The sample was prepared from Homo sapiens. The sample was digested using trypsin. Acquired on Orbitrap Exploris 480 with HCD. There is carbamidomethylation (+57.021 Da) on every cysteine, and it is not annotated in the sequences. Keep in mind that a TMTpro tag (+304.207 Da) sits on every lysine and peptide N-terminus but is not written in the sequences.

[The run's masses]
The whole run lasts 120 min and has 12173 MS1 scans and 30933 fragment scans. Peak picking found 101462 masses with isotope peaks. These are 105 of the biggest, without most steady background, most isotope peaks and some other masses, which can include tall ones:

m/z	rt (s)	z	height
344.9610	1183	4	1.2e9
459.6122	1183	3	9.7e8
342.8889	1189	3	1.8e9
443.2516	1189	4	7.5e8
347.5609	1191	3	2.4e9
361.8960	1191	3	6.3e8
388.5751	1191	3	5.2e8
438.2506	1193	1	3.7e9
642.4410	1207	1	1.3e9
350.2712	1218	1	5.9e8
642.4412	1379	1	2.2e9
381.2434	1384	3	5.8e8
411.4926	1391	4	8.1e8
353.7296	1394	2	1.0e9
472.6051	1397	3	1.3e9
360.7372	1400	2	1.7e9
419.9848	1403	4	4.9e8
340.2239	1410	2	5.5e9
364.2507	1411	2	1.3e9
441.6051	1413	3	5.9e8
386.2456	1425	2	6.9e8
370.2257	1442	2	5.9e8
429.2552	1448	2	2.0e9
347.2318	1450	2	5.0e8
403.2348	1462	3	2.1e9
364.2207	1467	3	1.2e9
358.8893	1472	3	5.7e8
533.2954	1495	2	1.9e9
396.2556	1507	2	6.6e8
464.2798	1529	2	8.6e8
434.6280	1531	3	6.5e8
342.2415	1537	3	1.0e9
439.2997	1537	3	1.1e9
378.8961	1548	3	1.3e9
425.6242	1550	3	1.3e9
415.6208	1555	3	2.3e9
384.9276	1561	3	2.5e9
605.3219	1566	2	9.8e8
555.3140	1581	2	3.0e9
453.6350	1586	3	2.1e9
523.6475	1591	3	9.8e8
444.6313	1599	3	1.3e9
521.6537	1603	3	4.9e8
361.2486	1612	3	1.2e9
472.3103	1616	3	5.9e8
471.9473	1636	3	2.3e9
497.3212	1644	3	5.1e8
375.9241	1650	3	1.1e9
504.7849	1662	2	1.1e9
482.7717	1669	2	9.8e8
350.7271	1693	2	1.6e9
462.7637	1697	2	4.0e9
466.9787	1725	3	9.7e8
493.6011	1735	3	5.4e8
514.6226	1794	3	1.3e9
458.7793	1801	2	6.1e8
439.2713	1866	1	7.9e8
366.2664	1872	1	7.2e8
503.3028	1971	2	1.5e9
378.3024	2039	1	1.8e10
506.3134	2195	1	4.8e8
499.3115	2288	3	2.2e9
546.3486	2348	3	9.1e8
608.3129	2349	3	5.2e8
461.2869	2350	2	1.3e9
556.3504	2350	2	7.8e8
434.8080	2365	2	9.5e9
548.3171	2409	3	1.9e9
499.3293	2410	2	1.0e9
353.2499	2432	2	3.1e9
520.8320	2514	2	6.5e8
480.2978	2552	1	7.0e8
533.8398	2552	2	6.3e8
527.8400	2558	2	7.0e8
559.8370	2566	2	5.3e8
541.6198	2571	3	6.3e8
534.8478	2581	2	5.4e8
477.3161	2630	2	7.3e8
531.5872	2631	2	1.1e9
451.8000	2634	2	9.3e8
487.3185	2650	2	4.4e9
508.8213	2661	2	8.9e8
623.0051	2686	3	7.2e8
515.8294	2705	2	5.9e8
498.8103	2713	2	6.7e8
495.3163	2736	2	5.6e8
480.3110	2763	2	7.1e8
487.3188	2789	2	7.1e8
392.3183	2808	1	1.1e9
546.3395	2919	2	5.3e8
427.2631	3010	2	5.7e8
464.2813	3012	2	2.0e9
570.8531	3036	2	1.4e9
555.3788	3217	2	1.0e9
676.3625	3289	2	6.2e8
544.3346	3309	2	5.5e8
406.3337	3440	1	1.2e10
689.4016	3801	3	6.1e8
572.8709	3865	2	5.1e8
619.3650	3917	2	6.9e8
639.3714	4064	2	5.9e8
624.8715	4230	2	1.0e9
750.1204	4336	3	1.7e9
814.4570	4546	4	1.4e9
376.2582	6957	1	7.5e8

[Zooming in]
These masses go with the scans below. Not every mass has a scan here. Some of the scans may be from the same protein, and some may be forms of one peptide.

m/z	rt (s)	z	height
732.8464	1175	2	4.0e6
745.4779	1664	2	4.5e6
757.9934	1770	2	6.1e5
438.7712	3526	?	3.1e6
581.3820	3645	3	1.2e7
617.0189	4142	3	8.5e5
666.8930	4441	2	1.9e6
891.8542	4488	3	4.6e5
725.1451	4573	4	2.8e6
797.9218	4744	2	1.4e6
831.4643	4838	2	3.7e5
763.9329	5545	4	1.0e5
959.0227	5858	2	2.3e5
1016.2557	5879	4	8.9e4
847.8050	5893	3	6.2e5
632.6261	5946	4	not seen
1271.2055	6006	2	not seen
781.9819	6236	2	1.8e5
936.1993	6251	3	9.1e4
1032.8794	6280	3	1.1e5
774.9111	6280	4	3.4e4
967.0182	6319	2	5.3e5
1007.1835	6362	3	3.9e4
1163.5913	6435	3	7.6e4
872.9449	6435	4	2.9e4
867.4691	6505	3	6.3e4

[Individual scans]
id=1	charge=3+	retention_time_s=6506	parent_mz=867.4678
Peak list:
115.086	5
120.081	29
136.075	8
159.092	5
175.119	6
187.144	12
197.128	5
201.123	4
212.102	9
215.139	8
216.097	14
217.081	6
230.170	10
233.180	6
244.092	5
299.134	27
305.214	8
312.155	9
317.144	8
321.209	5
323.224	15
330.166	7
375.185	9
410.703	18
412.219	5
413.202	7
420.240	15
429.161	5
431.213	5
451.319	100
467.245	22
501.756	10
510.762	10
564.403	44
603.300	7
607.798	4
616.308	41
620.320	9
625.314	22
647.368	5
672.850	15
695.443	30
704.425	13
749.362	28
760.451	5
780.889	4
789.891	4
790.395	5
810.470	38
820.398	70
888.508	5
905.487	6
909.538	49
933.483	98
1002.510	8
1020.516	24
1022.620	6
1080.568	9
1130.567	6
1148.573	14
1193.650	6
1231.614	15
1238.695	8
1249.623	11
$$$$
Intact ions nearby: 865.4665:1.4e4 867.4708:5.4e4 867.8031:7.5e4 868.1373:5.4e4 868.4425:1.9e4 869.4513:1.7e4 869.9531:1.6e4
Peaks accounted for: y(1) = 451.319, y(2) = 564.403, y(3) = 695.443, y(4) = 810.470, y(5) = 909.538, y(6) = 1022.620, y(8) = 1238.695, b(1) = 420.240, b(3) = 620.320, b(4) = 749.362, b(5) = 820.398, b(6) = 933.483, b(7) = 1020.516, b(8) = 1148.573, b(9) = 1249.623, b(7)-H2O = 1002.510, b(8)-H2O = 1130.567, b(9)-H2O = 1231.614, a(6) = 905.487, internal TI-CO = 187.144, internal TI-H2O = 197.128, internal IS = 201.123, internal TI = 215.139, internal SQ = 216.097, internal DT = 217.081, internal SQT-H2O = 299.134, internal TID-H2O = 312.155, internal SQT = 317.144, internal TID = 330.166, internal TIDT = 431.213, tag ion = 305.214
Suggested sequence: DAEEAISQTIDTIVDMIK (prob. 99%)
Protein: Collagen alpha-1(VI) chain (COL6A1, P12109)

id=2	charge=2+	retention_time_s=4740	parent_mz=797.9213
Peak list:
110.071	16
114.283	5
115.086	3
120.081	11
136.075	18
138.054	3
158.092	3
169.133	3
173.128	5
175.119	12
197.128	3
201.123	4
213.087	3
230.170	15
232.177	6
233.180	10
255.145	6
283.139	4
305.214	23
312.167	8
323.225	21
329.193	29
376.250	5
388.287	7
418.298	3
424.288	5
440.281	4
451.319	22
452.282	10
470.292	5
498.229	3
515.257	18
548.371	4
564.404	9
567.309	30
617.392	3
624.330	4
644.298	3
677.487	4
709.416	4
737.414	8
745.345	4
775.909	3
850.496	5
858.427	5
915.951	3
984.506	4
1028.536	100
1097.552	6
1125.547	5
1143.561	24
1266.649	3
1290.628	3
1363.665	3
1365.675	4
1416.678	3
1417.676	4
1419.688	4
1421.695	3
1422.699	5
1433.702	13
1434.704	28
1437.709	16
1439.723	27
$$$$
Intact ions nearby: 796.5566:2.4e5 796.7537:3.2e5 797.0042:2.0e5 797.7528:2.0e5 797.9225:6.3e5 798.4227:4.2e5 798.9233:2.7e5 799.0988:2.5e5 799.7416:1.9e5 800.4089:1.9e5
Peaks accounted for: y(1) = 175.119, y(3) = 329.193, y(5) = 515.257, y(6) = 644.298, y(7) = 745.345, y(8) = 858.427, y(10) = 1028.536, y(11) = 1143.561, b(1) = 452.282, b(2) = 567.309, b(3) = 624.330, b(4) = 737.414, b(5) = 850.496, b(9) = 1266.649, y(1)-NH3 = 158.092, y(2)-NH3 = 255.145, y(3)-NH3 = 312.167, y(5)-NH3 = 498.229, y(11)-H2O = 1125.547, a(1) = 424.288, a(4) = 709.416, immonium F = 120.081, tag ion = 305.214
Suggested sequence: FDGILTEGEGPR (prob. 99%)
Protein: ERO1-like protein alpha (ERO1A, Q96HE7)

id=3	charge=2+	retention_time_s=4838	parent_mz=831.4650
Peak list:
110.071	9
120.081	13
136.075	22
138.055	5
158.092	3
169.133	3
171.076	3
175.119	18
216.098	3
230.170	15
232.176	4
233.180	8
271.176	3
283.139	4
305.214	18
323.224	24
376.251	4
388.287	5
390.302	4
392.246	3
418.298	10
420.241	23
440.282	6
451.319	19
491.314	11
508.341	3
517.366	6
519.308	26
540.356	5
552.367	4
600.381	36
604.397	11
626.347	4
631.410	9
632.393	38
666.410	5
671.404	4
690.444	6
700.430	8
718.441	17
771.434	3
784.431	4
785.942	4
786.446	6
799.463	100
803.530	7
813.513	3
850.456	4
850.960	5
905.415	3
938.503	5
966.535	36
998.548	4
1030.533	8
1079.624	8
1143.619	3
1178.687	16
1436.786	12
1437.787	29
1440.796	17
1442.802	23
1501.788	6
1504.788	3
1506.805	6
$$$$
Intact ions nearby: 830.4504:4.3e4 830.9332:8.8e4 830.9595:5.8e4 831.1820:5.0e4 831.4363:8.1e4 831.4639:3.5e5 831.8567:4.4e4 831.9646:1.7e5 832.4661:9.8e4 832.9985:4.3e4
Peaks accounted for: y(1) = 175.119, y(6) = 600.381, y(8) = 786.446, y(10) = 1030.533, y(11) = 1143.619, b(1) = 420.241, b(2) = 519.308, b(3) = 632.393, y(1)-NH3 = 158.092, y(2)-NH3 = 271.176, y(10)-CH4SO = 966.535, y(11)-CH4SO = 1079.624, y(12)-CH4SO = 1178.687, b(7)-CH4SO = 998.548, a(1) = 392.246, a(2) = 491.314, a(3) = 604.397, precursor-CH4SO++ = 799.463, tag ion = 305.214
Suggested sequence: DVIPM[Oxidation]ADAAGIIR (prob. 99%)
Protein: Integrin alpha-X (ITGAX, P20702)

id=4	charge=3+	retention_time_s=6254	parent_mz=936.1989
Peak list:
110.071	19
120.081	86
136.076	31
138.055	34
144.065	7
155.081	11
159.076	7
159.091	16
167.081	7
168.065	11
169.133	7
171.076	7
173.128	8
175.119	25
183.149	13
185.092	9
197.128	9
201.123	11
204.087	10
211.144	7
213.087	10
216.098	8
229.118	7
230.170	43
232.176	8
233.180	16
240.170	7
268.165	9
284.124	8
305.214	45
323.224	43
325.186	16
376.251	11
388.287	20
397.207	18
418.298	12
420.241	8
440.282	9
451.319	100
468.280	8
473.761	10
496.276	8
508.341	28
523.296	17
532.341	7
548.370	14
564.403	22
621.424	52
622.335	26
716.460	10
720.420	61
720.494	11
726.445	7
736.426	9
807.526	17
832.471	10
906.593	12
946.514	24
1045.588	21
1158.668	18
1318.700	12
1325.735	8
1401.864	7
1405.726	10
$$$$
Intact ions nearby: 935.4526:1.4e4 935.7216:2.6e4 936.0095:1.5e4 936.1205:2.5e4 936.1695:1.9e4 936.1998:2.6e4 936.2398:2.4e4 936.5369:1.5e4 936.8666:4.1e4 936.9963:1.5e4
Peaks accounted for: y(1) = 451.319, y(2) = 564.403, y(3) = 621.424, y(4) = 720.494, y(5) = 807.526, y(6) = 906.593, y(11) = 1401.864, b(1) = 420.241, b(3) = 622.335, b(5) = 832.471, b(6) = 946.514, b(7) = 1045.588, b(8) = 1158.668, b(9) = 1318.700, b(10) = 1405.726, internal PGI = 268.165, internal PLN = 325.186, internal PGIQ[Deamidated] = 397.207, internal PGIQ[Deamidated]V = 496.276, tag ion = 305.214
Suggested sequence: DTTPLNVLCSPGIQ[Deamidated]VVSVGIK (prob. 90%)
Protein: Collagen alpha-1(VI) chain (COL6A1, P12109)

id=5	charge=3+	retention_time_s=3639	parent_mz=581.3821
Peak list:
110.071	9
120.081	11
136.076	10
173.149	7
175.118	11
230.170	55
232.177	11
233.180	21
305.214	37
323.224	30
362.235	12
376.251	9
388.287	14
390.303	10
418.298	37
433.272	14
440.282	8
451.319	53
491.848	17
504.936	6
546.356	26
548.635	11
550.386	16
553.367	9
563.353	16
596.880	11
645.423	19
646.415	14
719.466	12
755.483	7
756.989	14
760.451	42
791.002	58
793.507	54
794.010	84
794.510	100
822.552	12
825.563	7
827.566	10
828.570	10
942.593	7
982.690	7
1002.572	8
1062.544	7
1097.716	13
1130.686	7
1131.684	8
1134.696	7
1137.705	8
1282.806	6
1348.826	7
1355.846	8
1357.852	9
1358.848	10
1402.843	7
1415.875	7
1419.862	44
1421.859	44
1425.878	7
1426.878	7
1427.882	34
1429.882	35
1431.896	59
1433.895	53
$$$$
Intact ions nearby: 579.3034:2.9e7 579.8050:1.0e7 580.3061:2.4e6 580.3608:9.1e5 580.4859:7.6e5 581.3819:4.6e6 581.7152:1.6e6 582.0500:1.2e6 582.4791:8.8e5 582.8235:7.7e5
Peaks accounted for: y(1) = 451.319, y(2) = 550.386, y(3) = 982.690, y(3)++ = 491.848, y(4) = 1097.716, b(1) = 362.235, b(2) = 433.272, b(3) = 546.356, b(4) = 645.423, b(5) = 760.451, b(6)++ = 596.880, b(7)++ = 646.415, tag ion = 305.214
Suggested sequence: GALVDKVK (prob. 99%)
Protein: Collagen alpha-1(VI) chain (COL6A1, P12109)

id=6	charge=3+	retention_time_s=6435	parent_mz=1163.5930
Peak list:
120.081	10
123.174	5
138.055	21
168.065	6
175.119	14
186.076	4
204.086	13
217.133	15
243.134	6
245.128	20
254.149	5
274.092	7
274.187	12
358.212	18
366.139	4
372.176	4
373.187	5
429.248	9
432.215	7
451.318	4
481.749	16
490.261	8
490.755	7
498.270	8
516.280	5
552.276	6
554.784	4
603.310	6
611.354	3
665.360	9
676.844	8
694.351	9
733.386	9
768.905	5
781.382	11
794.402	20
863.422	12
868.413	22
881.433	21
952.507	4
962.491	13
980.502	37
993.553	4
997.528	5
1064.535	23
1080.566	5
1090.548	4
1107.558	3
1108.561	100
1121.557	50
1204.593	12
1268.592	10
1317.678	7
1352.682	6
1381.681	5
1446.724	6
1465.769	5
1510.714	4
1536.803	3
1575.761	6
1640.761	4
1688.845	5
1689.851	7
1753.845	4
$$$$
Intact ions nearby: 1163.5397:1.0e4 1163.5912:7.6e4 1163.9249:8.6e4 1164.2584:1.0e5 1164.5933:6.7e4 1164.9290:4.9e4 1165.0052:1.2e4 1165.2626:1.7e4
Peaks accounted for: y(1) = 175.119, y(2) = 274.187, y(4) = 490.261, y(6) = 694.351, y(7) = 781.382, y(8) = 868.413, y(10) = 1064.535, y(11) = 1121.557, y(12) = 1268.592, y(13) = 1381.681, y(14) = 1510.714, b(2) = 552.276, b(3) = 665.360, b(4) = 794.402, b(5) = 881.433, b(6) = 980.502, b(7) = 1108.561, b(9) = 1352.682, b(10) = 1465.769, b(11) = 1536.803, y(12)-CH4SO = 1204.593, y(13)-CH4SO = 1317.678, y(14)-CH4SO = 1446.724, y(15)-CH4SO = 1575.761, y(16)-CH4SO = 1688.845, b(5)-H2O = 863.422, b(6)-H2O = 962.491, b(7)-H2O = 1090.548, a(6) = 952.507, a(7) = 1080.566, internal PF-CO = 217.133, internal LE = 243.134, internal PF = 245.128, internal GPV = 254.149, internal PFL = 358.212, internal LEE = 372.176, internal QPF = 373.187, internal PFLA = 429.248, internal PFLAS = 516.280, immonium F = 120.081, y(16)-CH4SO iso1 = 1689.851
Suggested sequence: SCLESVQPFLASILEELM[Oxidation]GPVSSGFSEVR (prob. 99%)
Protein: Protein Niban 1 (NIBAN1, Q9BZQ8)

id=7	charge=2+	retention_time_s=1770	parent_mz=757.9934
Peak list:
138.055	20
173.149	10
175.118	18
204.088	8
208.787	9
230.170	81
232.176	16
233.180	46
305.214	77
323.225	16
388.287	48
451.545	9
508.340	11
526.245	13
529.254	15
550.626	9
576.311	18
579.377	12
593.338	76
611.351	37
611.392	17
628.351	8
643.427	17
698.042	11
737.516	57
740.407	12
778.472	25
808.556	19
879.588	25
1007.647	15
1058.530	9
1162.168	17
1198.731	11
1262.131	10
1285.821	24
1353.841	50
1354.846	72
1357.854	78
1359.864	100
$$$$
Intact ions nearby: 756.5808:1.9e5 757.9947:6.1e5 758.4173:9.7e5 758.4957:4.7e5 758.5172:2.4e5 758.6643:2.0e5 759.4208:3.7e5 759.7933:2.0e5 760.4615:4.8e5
Peaks accounted for: y(2) = 508.340, y(3) = 579.377, y(6) = 778.472, b(1) = 737.516, b(2) = 808.556, b(3) = 879.588, b(5) = 1007.647, tag ion = 305.214
Suggested sequence: KAAGAGK (prob. 90%)
Protein: Elongation factor 1-alpha 1 (EEF1A1, P68104) (or a close relative)

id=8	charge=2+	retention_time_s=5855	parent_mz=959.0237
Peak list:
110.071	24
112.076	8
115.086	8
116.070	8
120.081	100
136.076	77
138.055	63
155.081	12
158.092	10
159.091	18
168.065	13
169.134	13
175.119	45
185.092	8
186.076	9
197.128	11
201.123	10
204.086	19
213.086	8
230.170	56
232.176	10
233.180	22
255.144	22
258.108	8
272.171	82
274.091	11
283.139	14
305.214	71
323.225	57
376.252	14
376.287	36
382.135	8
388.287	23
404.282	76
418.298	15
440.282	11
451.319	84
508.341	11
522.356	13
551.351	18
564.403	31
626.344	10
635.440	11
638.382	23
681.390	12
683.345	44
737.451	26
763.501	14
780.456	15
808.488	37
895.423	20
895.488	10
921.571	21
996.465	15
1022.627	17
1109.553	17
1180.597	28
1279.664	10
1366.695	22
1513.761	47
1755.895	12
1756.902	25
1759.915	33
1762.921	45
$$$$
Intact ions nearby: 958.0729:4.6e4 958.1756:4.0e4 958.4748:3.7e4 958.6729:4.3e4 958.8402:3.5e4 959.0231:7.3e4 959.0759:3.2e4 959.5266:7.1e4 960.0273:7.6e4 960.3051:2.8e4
Peaks accounted for: y(1) = 175.119, y(2) = 272.171, y(7) = 895.423, y(8) = 996.465, y(9) = 1109.553, y(10) = 1180.597, y(11) = 1279.664, y(12) = 1366.695, y(13) = 1513.761, b(1) = 404.282, b(2) = 551.351, b(3) = 638.382, b(4) = 737.451, b(5) = 808.488, b(6) = 921.571, b(7) = 1022.627, y(1)-NH3 = 158.092, y(2)-NH3 = 255.144, a(1) = 376.287, internal P[Oxidation]DH[Oxidation] = 382.135, immonium H = 110.071, immonium F = 120.081, tag ion = 305.214
Suggested sequence: VFSVAITP[Oxidation]DH[Oxidation]LEPR (prob. 70%)
Protein: Collagen alpha-1(VI) chain (COL6A1, P12109), if the peptide is right

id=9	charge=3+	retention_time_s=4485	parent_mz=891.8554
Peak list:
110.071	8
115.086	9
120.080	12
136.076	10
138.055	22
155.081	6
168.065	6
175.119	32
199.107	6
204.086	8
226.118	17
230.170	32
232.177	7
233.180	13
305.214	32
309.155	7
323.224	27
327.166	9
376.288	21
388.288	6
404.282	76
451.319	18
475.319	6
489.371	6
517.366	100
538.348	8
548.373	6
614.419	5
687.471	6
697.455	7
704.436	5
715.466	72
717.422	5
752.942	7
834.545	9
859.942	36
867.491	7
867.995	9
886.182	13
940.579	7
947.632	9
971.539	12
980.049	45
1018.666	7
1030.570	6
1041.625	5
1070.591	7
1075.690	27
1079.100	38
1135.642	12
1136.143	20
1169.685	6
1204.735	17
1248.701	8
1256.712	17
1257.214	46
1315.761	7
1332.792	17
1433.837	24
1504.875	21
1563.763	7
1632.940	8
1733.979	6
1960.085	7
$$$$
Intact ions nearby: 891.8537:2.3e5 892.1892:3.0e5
Peaks accounted for: y(1) = 175.119, y(4) = 834.545, y(5) = 947.632, y(6) = 1018.666, y(7) = 1075.690, y(7)++ = 538.348, y(8) = 1204.735, y(9) = 1332.792, y(10) = 1433.837, y(10)++ = 717.422, y(11) = 1504.875, y(11)++ = 752.942, y(12) = 1632.940, y(13) = 1733.979, y(13)++ = 867.491, y(15)++ = 980.049, y(16)++ = 1030.570, y(17)++ = 1079.100, y(18)++ = 1135.642, b(1) = 404.282, b(2) = 517.366, b(3) = 614.419, b(4) = 715.466, b(6) = 940.579, b(7) = 1041.625, b(8) = 1169.685, y(3)-NH3 = 704.436, y(9)-NH3 = 1315.761, y(15)-NH3++ = 971.539, y(17)-NH3++ = 1070.591, b(4)-H2O = 697.455, a(1) = 376.288, a(2) = 489.371, a(4) = 687.471, precursor-NH3+++ = 886.182, internal PT = 199.107, internal PQ = 226.118, internal TPQ-H2O = 309.155, internal TPQ = 327.166, tag ion = 305.214, y(13)++ iso1 = 867.995, y(18)++ iso1 = 1136.143
Suggested sequence: VLPTPQTQATQEGALLNKR (prob. 99%)
Protein: Protein 4.2 (EPB42, P16452)

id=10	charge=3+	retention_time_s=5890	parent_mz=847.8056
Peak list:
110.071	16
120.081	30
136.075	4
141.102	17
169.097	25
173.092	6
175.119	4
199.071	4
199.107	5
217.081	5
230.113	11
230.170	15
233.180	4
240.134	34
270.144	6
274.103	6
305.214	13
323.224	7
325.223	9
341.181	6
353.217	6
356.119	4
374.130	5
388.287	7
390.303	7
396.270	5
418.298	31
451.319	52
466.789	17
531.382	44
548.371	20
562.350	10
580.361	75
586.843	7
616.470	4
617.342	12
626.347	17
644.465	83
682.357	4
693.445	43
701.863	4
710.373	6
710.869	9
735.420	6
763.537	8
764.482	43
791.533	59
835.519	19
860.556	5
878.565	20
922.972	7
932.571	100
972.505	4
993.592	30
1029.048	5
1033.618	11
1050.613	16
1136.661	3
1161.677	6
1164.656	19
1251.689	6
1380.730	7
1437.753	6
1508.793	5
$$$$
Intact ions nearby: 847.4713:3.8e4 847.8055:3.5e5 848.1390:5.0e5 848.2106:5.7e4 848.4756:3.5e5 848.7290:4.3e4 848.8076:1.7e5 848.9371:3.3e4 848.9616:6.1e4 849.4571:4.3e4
Peaks accounted for: y(1) = 451.319, y(2) = 580.361, y(3) = 693.445, y(4) = 764.482, y(5) = 835.519, y(6) = 932.571, y(6)++ = 466.789, y(7) = 1033.618, y(9) = 1161.677, b(1) = 418.298, b(2) = 531.382, b(3) = 644.465, b(4) = 791.533, b(5) = 878.565, b(6) = 993.592, b(7) = 1050.613, b(8) = 1164.656, b(9) = 1251.689, b(10) = 1380.730, b(11) = 1437.753, b(12) = 1508.793, y(2)-H2O = 562.350, b(5)-H2O = 860.556, a(1) = 390.303, a(3) = 616.470, a(4) = 763.537, a(8) = 1136.661, internal PA-CO = 141.102, internal PA = 169.097, internal AT = 173.092, internal SQ[Deamidated]-H2O = 199.071, internal TP = 199.107, internal SQ[Deamidated] = 217.081, internal GAT = 230.113, internal PAA = 240.134, internal ATP = 270.144, internal SQ[Deamidated]G = 274.103, internal ATPA = 341.181, internal PAAI = 353.217, internal SDGN = 374.130, immonium F = 120.081, tag ion = 305.214
Suggested sequence: LLLFSDGNSQ[Deamidated]GATPAAIEK (prob. 99%)
Protein: Collagen alpha-1(VI) chain (COL6A1, P12109)

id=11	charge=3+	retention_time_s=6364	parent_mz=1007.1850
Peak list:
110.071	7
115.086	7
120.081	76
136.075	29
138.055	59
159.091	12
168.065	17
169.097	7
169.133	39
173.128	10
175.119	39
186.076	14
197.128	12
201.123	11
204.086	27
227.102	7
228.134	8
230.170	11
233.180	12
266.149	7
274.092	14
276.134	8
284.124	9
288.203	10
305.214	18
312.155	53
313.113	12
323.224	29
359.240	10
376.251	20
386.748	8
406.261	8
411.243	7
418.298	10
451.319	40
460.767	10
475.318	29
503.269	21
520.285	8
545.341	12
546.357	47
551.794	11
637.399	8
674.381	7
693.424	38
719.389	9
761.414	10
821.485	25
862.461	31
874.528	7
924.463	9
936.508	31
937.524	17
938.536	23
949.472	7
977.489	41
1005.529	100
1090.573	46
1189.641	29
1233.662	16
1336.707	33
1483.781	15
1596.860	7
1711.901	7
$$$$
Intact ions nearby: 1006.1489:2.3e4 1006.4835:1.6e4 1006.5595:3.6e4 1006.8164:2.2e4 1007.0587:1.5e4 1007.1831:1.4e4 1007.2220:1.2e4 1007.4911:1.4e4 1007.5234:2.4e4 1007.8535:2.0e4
Peaks accounted for: y(1) = 175.119, y(2) = 288.203, y(3) = 359.240, y(5) = 545.341, y(6) = 674.381, y(7) = 761.414, y(8) = 862.461, y(9) = 977.489, y(10) = 1090.573, y(11) = 1189.641, y(12) = 1336.707, y(13) = 1483.781, y(14) = 1596.860, y(15) = 1711.901, b(1) = 376.251, b(2) = 475.318, b(3) = 546.357, b(4) = 693.424, b(5) = 821.485, b(6) = 936.508, internal FQ = 276.134, immonium F = 120.081, tag ion = 305.214
Suggested sequence: AVAFQDCP[Oxidation]VDLFFVLDTSESVALR (prob. 70%)
Protein: Collagen alpha-1(VI) chain (COL6A1, P12109), if the peptide is right

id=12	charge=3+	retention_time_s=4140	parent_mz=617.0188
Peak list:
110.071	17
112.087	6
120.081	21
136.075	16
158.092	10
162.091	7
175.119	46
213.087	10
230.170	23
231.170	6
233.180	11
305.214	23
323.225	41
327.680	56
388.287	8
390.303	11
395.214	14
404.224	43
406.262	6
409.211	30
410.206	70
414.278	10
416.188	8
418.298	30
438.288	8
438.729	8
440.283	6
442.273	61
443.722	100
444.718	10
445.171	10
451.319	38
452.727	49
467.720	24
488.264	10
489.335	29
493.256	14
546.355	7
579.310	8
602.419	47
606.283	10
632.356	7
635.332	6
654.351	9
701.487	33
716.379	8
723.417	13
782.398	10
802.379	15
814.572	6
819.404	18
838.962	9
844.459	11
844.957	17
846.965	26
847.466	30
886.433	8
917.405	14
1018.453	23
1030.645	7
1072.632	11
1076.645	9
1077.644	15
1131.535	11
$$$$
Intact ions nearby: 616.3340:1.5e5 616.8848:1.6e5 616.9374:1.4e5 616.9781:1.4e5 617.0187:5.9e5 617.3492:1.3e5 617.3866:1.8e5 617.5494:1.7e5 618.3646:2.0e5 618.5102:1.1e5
Peaks accounted for: y(1) = 175.119, y(3) = 404.224, y(5) = 606.283, y(7) = 819.404, y(7)++ = 410.206, y(8)++ = 467.720, y(13)++ = 716.379, b(1) = 418.298, b(2) = 489.335, b(3) = 602.419, b(4) = 701.487, b(5) = 814.572, b(7) = 1030.645, b(11)++ = 723.417, y(1)-NH3 = 158.092, y(7)-NH3 = 802.379, y(8)-NH3 = 917.405, y(9)-NH3 = 1018.453, y(10)-NH3 = 1131.535, a(1) = 390.303, internal DGRS = 416.188, immonium R-NH3 = 112.087, tag ion = 305.214
Suggested sequence: IALVITDGRSDTQR (prob. 99%)
Protein: Collagen alpha-1(VI) chain (COL6A1, P12109)

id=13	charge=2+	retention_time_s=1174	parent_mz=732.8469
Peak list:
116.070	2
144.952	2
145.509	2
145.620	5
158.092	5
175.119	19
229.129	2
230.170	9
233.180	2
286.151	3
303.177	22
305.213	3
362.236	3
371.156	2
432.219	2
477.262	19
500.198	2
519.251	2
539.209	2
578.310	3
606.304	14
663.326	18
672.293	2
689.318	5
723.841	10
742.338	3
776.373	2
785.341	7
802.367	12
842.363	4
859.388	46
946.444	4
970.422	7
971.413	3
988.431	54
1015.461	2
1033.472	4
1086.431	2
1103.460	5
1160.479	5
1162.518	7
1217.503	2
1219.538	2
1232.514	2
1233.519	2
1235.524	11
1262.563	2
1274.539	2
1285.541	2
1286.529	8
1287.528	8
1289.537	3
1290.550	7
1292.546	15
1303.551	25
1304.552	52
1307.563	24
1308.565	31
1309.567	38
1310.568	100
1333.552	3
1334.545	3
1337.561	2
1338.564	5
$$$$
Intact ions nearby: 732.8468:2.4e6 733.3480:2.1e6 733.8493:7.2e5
Peaks accounted for: y(1) = 175.119, y(3) = 303.177, y(4) = 432.219, y(5) = 519.251, y(7) = 689.318, y(8) = 802.367, y(9) = 859.388, y(10) = 988.431, y(11) = 1103.460, b(1) = 362.236, b(2) = 477.262, b(3) = 606.304, b(4) = 663.326, b(5) = 776.373, b(7) = 946.444, b(8) = 1033.472, b(9) = 1162.518, b(10) = 1219.538, y(1)-NH3 = 158.092, y(2)-NH3 = 229.129, y(3)-NH3 = 286.151, y(7)-NH3 = 672.293, y(8)-NH3 = 785.341, y(9)-NH3 = 842.363, y(10)-H2O = 970.422, y(10)-NH3 = 971.413, y(11)-NH3 = 1086.431, b(8)-H2O = 1015.461, a(3) = 578.310, precursor-H2O++ = 723.841, internal P[Oxidation]P[Oxidation]GS = 371.156, internal P[Oxidation]P[Oxidation]GSE = 500.198, tag ion = 305.213
Suggested sequence: GDEGP[Oxidation]P[Oxidation]GSEGAR (prob. 75%)
Protein: Collagen alpha-1(VI) chain (COL6A1, P12109), if the peptide is right

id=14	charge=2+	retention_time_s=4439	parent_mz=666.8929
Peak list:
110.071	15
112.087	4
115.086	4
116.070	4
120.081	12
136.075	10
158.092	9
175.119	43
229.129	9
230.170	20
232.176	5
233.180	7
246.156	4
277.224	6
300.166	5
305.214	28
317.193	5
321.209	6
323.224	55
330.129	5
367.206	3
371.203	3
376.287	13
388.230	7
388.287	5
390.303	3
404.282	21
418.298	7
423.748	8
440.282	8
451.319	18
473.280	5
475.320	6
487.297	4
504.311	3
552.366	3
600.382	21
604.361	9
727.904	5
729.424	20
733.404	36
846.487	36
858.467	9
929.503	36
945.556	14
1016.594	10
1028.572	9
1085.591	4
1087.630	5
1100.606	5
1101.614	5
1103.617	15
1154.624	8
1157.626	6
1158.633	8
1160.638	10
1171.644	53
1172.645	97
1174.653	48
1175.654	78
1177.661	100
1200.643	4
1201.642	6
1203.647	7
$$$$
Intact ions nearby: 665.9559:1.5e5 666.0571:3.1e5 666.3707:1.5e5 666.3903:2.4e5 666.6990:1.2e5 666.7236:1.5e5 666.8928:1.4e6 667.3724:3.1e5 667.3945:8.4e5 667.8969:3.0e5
Peaks accounted for: y(1) = 175.119, y(2) = 246.156, y(3) = 317.193, y(4) = 388.230, y(5) = 487.297, y(6) = 600.382, y(7) = 729.424, y(8) = 858.467, y(9) = 929.503, b(1) = 404.282, b(2) = 475.320, b(3) = 604.361, b(4) = 733.404, b(5) = 846.487, b(6) = 945.556, b(7) = 1016.594, b(8) = 1087.630, y(1)-NH3 = 158.092, y(2)-NH3 = 229.129, y(3)-NH3 = 300.166, y(4)-NH3 = 371.203, a(1) = 376.287, internal AEE = 330.129, immonium R-NH3 = 112.087, tag ion = 305.214
Suggested sequence: VAEELVAAAR (prob. 99%)
Protein: Protein phosphatase 1F (PPM1F, P49593)

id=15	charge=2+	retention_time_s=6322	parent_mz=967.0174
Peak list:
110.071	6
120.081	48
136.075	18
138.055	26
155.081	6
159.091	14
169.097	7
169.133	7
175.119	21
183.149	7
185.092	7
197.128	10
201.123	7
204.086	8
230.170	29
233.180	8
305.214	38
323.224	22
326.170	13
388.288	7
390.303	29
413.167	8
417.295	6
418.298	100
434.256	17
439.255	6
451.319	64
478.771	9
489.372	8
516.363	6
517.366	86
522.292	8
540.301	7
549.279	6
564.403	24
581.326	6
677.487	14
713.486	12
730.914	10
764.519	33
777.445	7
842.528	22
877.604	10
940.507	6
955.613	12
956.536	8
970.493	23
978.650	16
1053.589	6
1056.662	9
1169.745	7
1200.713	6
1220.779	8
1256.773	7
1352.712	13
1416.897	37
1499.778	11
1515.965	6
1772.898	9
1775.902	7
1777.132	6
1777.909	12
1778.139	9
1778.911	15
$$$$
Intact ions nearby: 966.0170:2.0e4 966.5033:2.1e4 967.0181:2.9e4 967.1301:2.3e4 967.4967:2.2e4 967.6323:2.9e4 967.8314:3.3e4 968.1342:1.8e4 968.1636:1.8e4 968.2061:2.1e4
Peaks accounted for: y(1) = 175.119, y(10) = 1352.712, y(11) = 1499.778, b(1) = 434.256, b(2) = 581.326, b(4) = 777.445, b(5) = 940.507, b(6) = 1053.589, y(4)-NH3 = 549.279, immonium F = 120.081, immonium Y = 136.075, immonium W = 159.091, tag ion = 305.214
Suggested sequence: EFPVYLWQPFFR (prob. 99%)
Protein: Protein Niban 1 (NIBAN1, Q9BZQ8)

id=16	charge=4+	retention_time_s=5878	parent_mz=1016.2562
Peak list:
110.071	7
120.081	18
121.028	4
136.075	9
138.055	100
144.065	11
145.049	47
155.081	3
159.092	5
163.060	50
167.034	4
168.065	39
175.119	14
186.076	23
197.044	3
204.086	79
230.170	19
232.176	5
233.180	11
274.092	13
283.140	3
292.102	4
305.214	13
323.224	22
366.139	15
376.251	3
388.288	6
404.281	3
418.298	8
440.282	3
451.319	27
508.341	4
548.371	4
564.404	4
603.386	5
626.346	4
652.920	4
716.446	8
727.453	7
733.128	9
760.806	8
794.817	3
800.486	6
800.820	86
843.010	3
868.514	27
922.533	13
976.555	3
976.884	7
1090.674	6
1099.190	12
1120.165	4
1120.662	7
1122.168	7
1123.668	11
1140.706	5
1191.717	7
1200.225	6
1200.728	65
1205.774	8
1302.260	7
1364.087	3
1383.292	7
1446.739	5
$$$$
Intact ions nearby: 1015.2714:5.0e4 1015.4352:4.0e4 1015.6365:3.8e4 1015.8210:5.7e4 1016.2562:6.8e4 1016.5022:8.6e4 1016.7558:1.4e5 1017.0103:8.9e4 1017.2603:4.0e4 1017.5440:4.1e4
Peaks accounted for: y(1) = 175.119, y(6) = 716.446, y(8) = 1205.774, y(8)++ = 603.386, y(9)++ = 652.920, b(1) = 418.298, HexNAc fragment = 138.055, HexNAc fragment = 144.065, HexNAc-2H2O = 168.065, HexNAc-H2O = 186.076, HexNAc = 204.086, HexHexNAc = 366.139, Y0+++ = 733.128, Y1+++ = 800.820, Y2+++ = 868.514, Y3+++ = 922.533, Y4+++ = 976.555, Y0++ = 1099.190, Y1++ = 1200.728, Y2++ = 1302.260, Y3++ = 1383.292, immonium F = 120.081, tag ion = 305.214, Y4+++ iso1 = 976.884
Suggested sequence: LNFTLVGKPLLAFR, glycosylated (about 1865 Da of glycan, composition uncertain) (prob. 90%)
Protein: Integrin alpha-X (ITGAX, P20702)

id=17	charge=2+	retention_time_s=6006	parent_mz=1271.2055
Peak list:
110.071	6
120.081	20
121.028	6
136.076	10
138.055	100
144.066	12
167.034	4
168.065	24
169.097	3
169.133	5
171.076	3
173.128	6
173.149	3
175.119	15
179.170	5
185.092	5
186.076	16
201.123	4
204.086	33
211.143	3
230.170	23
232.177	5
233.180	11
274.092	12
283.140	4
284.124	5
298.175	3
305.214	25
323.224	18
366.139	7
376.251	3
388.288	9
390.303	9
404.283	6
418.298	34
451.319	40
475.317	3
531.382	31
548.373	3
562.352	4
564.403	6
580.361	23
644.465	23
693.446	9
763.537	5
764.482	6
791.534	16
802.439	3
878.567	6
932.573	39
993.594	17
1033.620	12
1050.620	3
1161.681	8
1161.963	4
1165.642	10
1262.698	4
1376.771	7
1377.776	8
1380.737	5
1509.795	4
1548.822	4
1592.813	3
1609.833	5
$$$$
The same neutral mass as scan 10, at another charge, but 2 min later. A modification may sit on another residue here, which would move the fragments between the two sites. Shared peaks include scan 10's b(10), y(1), y(2), y(3), y(4), y(6), y(7) and y(9).
Peaks accounted for: y(1) = 451.319, y(2) = 580.361, y(3) = 693.446, y(4) = 764.482, y(6) = 932.573, y(7) = 1033.620, y(9) = 1161.681, y(11) = 1376.771, y(13) = 1548.822, b(1) = 418.298, b(2) = 531.382, b(3) = 644.465, b(4) = 791.534, b(5) = 878.567, b(6) = 993.594, b(7) = 1050.620, b(8) = 1165.642, b(10) = 1380.737, b(13) = 1609.833, y(2)-H2O = 562.352, b(13)-NH3 = 1592.813, a(1) = 390.303, a(4) = 763.537, precursor-NH3++ = 1262.698, internal PA = 169.097, immonium F = 120.081, tag ion = 305.214, y(11) iso1 = 1377.776
Suggested sequence: LLLFSDGN[Deamidated]SQGATPAAIEK (prob. 98%)
Protein: Collagen alpha-1(VI) chain (COL6A1, P12109)

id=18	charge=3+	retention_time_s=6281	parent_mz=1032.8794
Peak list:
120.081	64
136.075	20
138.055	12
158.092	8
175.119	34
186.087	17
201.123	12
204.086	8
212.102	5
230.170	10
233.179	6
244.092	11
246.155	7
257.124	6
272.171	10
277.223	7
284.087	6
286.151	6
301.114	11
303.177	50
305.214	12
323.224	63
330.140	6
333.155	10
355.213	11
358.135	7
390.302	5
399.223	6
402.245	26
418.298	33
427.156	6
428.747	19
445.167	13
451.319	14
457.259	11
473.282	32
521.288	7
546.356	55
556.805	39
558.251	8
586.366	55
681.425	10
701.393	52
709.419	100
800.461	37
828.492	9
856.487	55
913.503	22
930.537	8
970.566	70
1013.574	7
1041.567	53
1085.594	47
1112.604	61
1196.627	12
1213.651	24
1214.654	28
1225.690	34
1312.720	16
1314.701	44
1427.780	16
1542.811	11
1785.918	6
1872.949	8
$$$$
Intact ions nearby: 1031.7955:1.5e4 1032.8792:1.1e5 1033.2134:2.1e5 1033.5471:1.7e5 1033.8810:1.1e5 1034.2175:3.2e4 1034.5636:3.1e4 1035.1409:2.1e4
Peaks accounted for: y(1) = 175.119, y(2) = 246.155, y(3) = 303.177, y(4) = 402.245, y(5) = 473.282, y(6) = 586.366, y(7) = 701.393, y(8) = 800.461, y(10) = 970.566, y(11) = 1085.594, y(12) = 1213.651, y(13) = 1314.701, y(14) = 1427.780, y(15) = 1542.811, b(1) = 418.298, b(2) = 546.356, b(3) = 709.419, b(4) = 856.487, b(5) = 913.503, b(6) = 1041.567, b(7) = 1112.604, b(8) = 1225.690, b(9) = 1312.720, y(1)-NH3 = 158.092, y(3)-NH3 = 286.151, y(12)-NH3 = 1196.627, a(1) = 390.302, a(3) = 681.425, a(4) = 828.492, a(6) = 1013.574, internal GQ = 186.087, internal LS = 201.123, internal QD = 244.092, internal GQA = 257.124, internal GQD = 301.114, internal SGGQ = 330.140, internal FGQ = 333.155, internal GGQD = 358.135, internal VDLA = 399.223, immonium F = 120.081, immonium Y = 136.075, tag ion = 305.214, y(12) iso1 = 1214.654
Suggested sequence: LQYFGQALSGGQDLTQDGLVDLAVGAR (prob. 99%)
Protein: Integrin alpha-X (ITGAX, P20702)

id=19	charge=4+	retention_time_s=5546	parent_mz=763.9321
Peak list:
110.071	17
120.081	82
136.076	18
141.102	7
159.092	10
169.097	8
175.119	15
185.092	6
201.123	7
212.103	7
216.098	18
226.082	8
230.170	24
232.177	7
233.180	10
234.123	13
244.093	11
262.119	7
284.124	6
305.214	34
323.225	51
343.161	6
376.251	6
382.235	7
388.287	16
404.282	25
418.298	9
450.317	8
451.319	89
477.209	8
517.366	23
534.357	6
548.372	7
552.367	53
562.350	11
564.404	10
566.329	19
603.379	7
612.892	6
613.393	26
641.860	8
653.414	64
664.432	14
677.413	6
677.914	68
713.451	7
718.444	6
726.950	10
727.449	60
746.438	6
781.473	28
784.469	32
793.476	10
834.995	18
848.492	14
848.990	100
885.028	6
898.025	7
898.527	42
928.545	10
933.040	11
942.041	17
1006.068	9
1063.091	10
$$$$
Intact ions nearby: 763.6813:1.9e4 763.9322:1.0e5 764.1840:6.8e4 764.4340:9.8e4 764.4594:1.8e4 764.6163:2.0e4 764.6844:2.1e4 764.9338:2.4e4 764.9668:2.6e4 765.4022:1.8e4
Peaks accounted for: y(1) = 451.319, y(2) = 552.367, y(3) = 653.414, y(4) = 781.473, y(5) = 928.545, b(1) = 404.282, b(2) = 517.366, b(3) = 664.432, b(4) = 793.476, b(5)++ = 613.393, b(6)++ = 677.914, b(7)++ = 727.449, b(8)++ = 784.469, b(9)++ = 848.990, b(10)++ = 898.527, b(11)++ = 942.041, b(12)++ = 1006.068, b(13)++ = 1063.091, y(2)-H2O = 534.357, y(4)-H2O++ = 382.235, b(7)-H2O++ = 718.444, b(11)-H2O++ = 933.040, internal SQ = 216.098, internal NE-H2O = 226.082, internal NF-CO = 234.123, internal NE = 244.093, internal NF = 262.119, internal EVN = 343.161, internal SQNF = 477.209, internal EK = 562.350, immonium F = 120.081, tag ion = 305.214
Suggested sequence: VLFEKEVNEVSQNFQTTK (prob. 99%)
Protein: Protein Niban 1 (NIBAN1, Q9BZQ8)

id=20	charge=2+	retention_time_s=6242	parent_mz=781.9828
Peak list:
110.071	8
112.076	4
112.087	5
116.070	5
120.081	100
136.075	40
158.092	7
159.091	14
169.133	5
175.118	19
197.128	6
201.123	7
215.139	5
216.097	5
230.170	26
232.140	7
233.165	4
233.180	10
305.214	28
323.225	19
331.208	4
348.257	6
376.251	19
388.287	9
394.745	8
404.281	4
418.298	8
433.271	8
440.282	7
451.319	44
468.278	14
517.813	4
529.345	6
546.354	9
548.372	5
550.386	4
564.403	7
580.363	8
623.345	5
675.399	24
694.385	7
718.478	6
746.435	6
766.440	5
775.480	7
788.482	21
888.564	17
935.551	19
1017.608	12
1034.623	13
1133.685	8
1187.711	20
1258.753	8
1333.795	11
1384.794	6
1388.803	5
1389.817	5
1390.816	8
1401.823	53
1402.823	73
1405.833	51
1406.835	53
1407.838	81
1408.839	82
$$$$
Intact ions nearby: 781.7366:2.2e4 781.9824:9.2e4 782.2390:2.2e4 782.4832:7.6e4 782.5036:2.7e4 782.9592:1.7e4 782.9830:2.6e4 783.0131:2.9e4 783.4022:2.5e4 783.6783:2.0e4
Peaks accounted for: y(1) = 175.118, y(2) = 232.140, y(3) = 331.208, y(5) = 529.345, y(7) = 775.480, y(8) = 888.564, y(9) = 1017.608, y(11) = 1187.711, b(1) = 376.251, b(2) = 433.271, b(3) = 546.354, b(4) = 675.399, b(5) = 788.482, b(6) = 935.551, b(7) = 1034.623, b(8) = 1133.685, y(1)-NH3 = 158.092, a(1) = 348.257, immonium R-NH3 = 112.087, immonium F = 120.081, tag ion = 305.214
Suggested sequence: AGIEIFVVVVGR (prob. 99%)
Protein: Collagen alpha-1(VI) chain (COL6A1, P12109)

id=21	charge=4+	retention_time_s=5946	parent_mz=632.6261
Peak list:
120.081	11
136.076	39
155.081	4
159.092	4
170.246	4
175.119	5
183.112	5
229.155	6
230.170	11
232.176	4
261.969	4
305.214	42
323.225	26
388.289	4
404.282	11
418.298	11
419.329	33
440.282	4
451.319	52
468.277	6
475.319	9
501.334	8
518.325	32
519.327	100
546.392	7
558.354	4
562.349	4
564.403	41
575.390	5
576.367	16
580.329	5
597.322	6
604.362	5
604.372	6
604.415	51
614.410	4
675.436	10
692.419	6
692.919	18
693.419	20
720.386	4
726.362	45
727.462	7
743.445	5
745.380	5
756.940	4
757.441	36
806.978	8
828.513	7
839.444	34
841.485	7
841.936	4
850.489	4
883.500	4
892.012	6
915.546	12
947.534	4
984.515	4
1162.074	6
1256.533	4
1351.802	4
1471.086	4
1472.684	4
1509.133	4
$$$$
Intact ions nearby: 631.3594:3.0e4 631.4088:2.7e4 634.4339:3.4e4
Peaks accounted for: y(1) = 451.319, y(2) = 564.403, y(3) = 727.462, y(4) = 828.513, y(5) = 915.546, b(1) = 468.277, b(2) = 597.322, b(3) = 726.362, b(4) = 839.444, b(7)++ = 757.441, b(8)++ = 806.978, b(9)++ = 850.489, y(2)-H2O = 546.392, b(9)-H2O++ = 841.485, b(10)-H2O++ = 892.012, a(1) = 440.282, internal VKE[Methyl] = 675.436, immonium Y = 136.076, tag ion = 305.214
Suggested sequence: YEEIVKE[Methyl]VSTYIK (prob. 55%)
Protein: Elongation factor 1-alpha 1 (EEF1A1, P68104) (or a close relative), if the peptide is right

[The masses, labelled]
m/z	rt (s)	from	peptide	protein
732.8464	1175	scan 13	GDEGP[Oxidation]P[Oxidation]GSEGAR (uncertain)	COL6A1, if the peptide is right
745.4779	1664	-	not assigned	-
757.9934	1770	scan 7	KAAGAGK	EEF1A1 (or a close relative)
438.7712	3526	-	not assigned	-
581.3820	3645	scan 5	GALVDKVK	COL6A1
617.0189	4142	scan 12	IALVITDGRSDTQR	COL6A1
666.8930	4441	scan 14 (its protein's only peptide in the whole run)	VAEELVAAAR	PPM1F (rests on one peptide)
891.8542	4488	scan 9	VLPTPQTQATQEGALLNKR	EPB42
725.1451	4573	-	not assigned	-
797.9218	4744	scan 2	FDGILTEGEGPR	ERO1A
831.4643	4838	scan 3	DVIPM[Oxidation]ADAAGIIR	ITGAX
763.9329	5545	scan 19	VLFEKEVNEVSQNFQTTK	NIBAN1
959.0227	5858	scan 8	VFSVAITP[Oxidation]DH[Oxidation]LEPR (uncertain)	COL6A1, if the peptide is right
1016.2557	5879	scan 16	LNFTLVGKPLLAFR plus an N-glycan near 1865 Da; its composition is open	ITGAX
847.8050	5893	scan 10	LLLFSDGNSQ[Deamidated]GATPAAIEK	COL6A1
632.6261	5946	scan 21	YEEIVKE[Methyl]VSTYIK (uncertain)	EEF1A1 (or a close relative), if the peptide is right
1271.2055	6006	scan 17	LLLFSDGN[Deamidated]SQGATPAAIEK	COL6A1
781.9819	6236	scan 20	AGIEIFVVVVGR	COL6A1
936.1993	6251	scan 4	DTTPLNVLCSPGIQ[Deamidated]VVSVGIK	COL6A1
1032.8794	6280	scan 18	LQYFGQALSGGQDLTQDGLVDLAVGAR	ITGAX
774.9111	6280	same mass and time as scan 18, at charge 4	LQYFGQALSGGQDLTQDGLVDLAVGAR	ITGAX
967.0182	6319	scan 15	EFPVYLWQPFFR	NIBAN1
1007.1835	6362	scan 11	AVAFQDCP[Oxidation]VDLFFVLDTSESVALR (uncertain)	COL6A1, if the peptide is right
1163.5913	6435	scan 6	SCLESVQPFLASILEELM[Oxidation]GPVSSGFSEVR	NIBAN1
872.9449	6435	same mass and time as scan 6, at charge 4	SCLESVQPFLASILEELM[Oxidation]GPVSSGFSEVR	NIBAN1
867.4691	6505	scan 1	DAEEAISQTIDTIVDMIK	COL6A1

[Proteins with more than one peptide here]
- Scans 1, 4, 5, 10, 12, 17 and 20: 6 peptides of Collagen alpha-1(VI) chain (COL6A1, P12109). These scans cover residues 56-63, 223-240, 723-757, 939-957 and 965-976 of its 1028 residues. Scans 8, 11 and 13 may belong here too.
- Scans 3, 16 and 18: 3 peptides of Integrin alpha-X (ITGAX, P20702). These scans cover residues 271-283, 581-607 and 734-747 of its 1163 residues.
- Scans 6, 15 and 19: 3 peptides of Protein Niban 1 (NIBAN1, Q9BZQ8). These scans cover residues 161-172 and 338-384 of its 928 residues.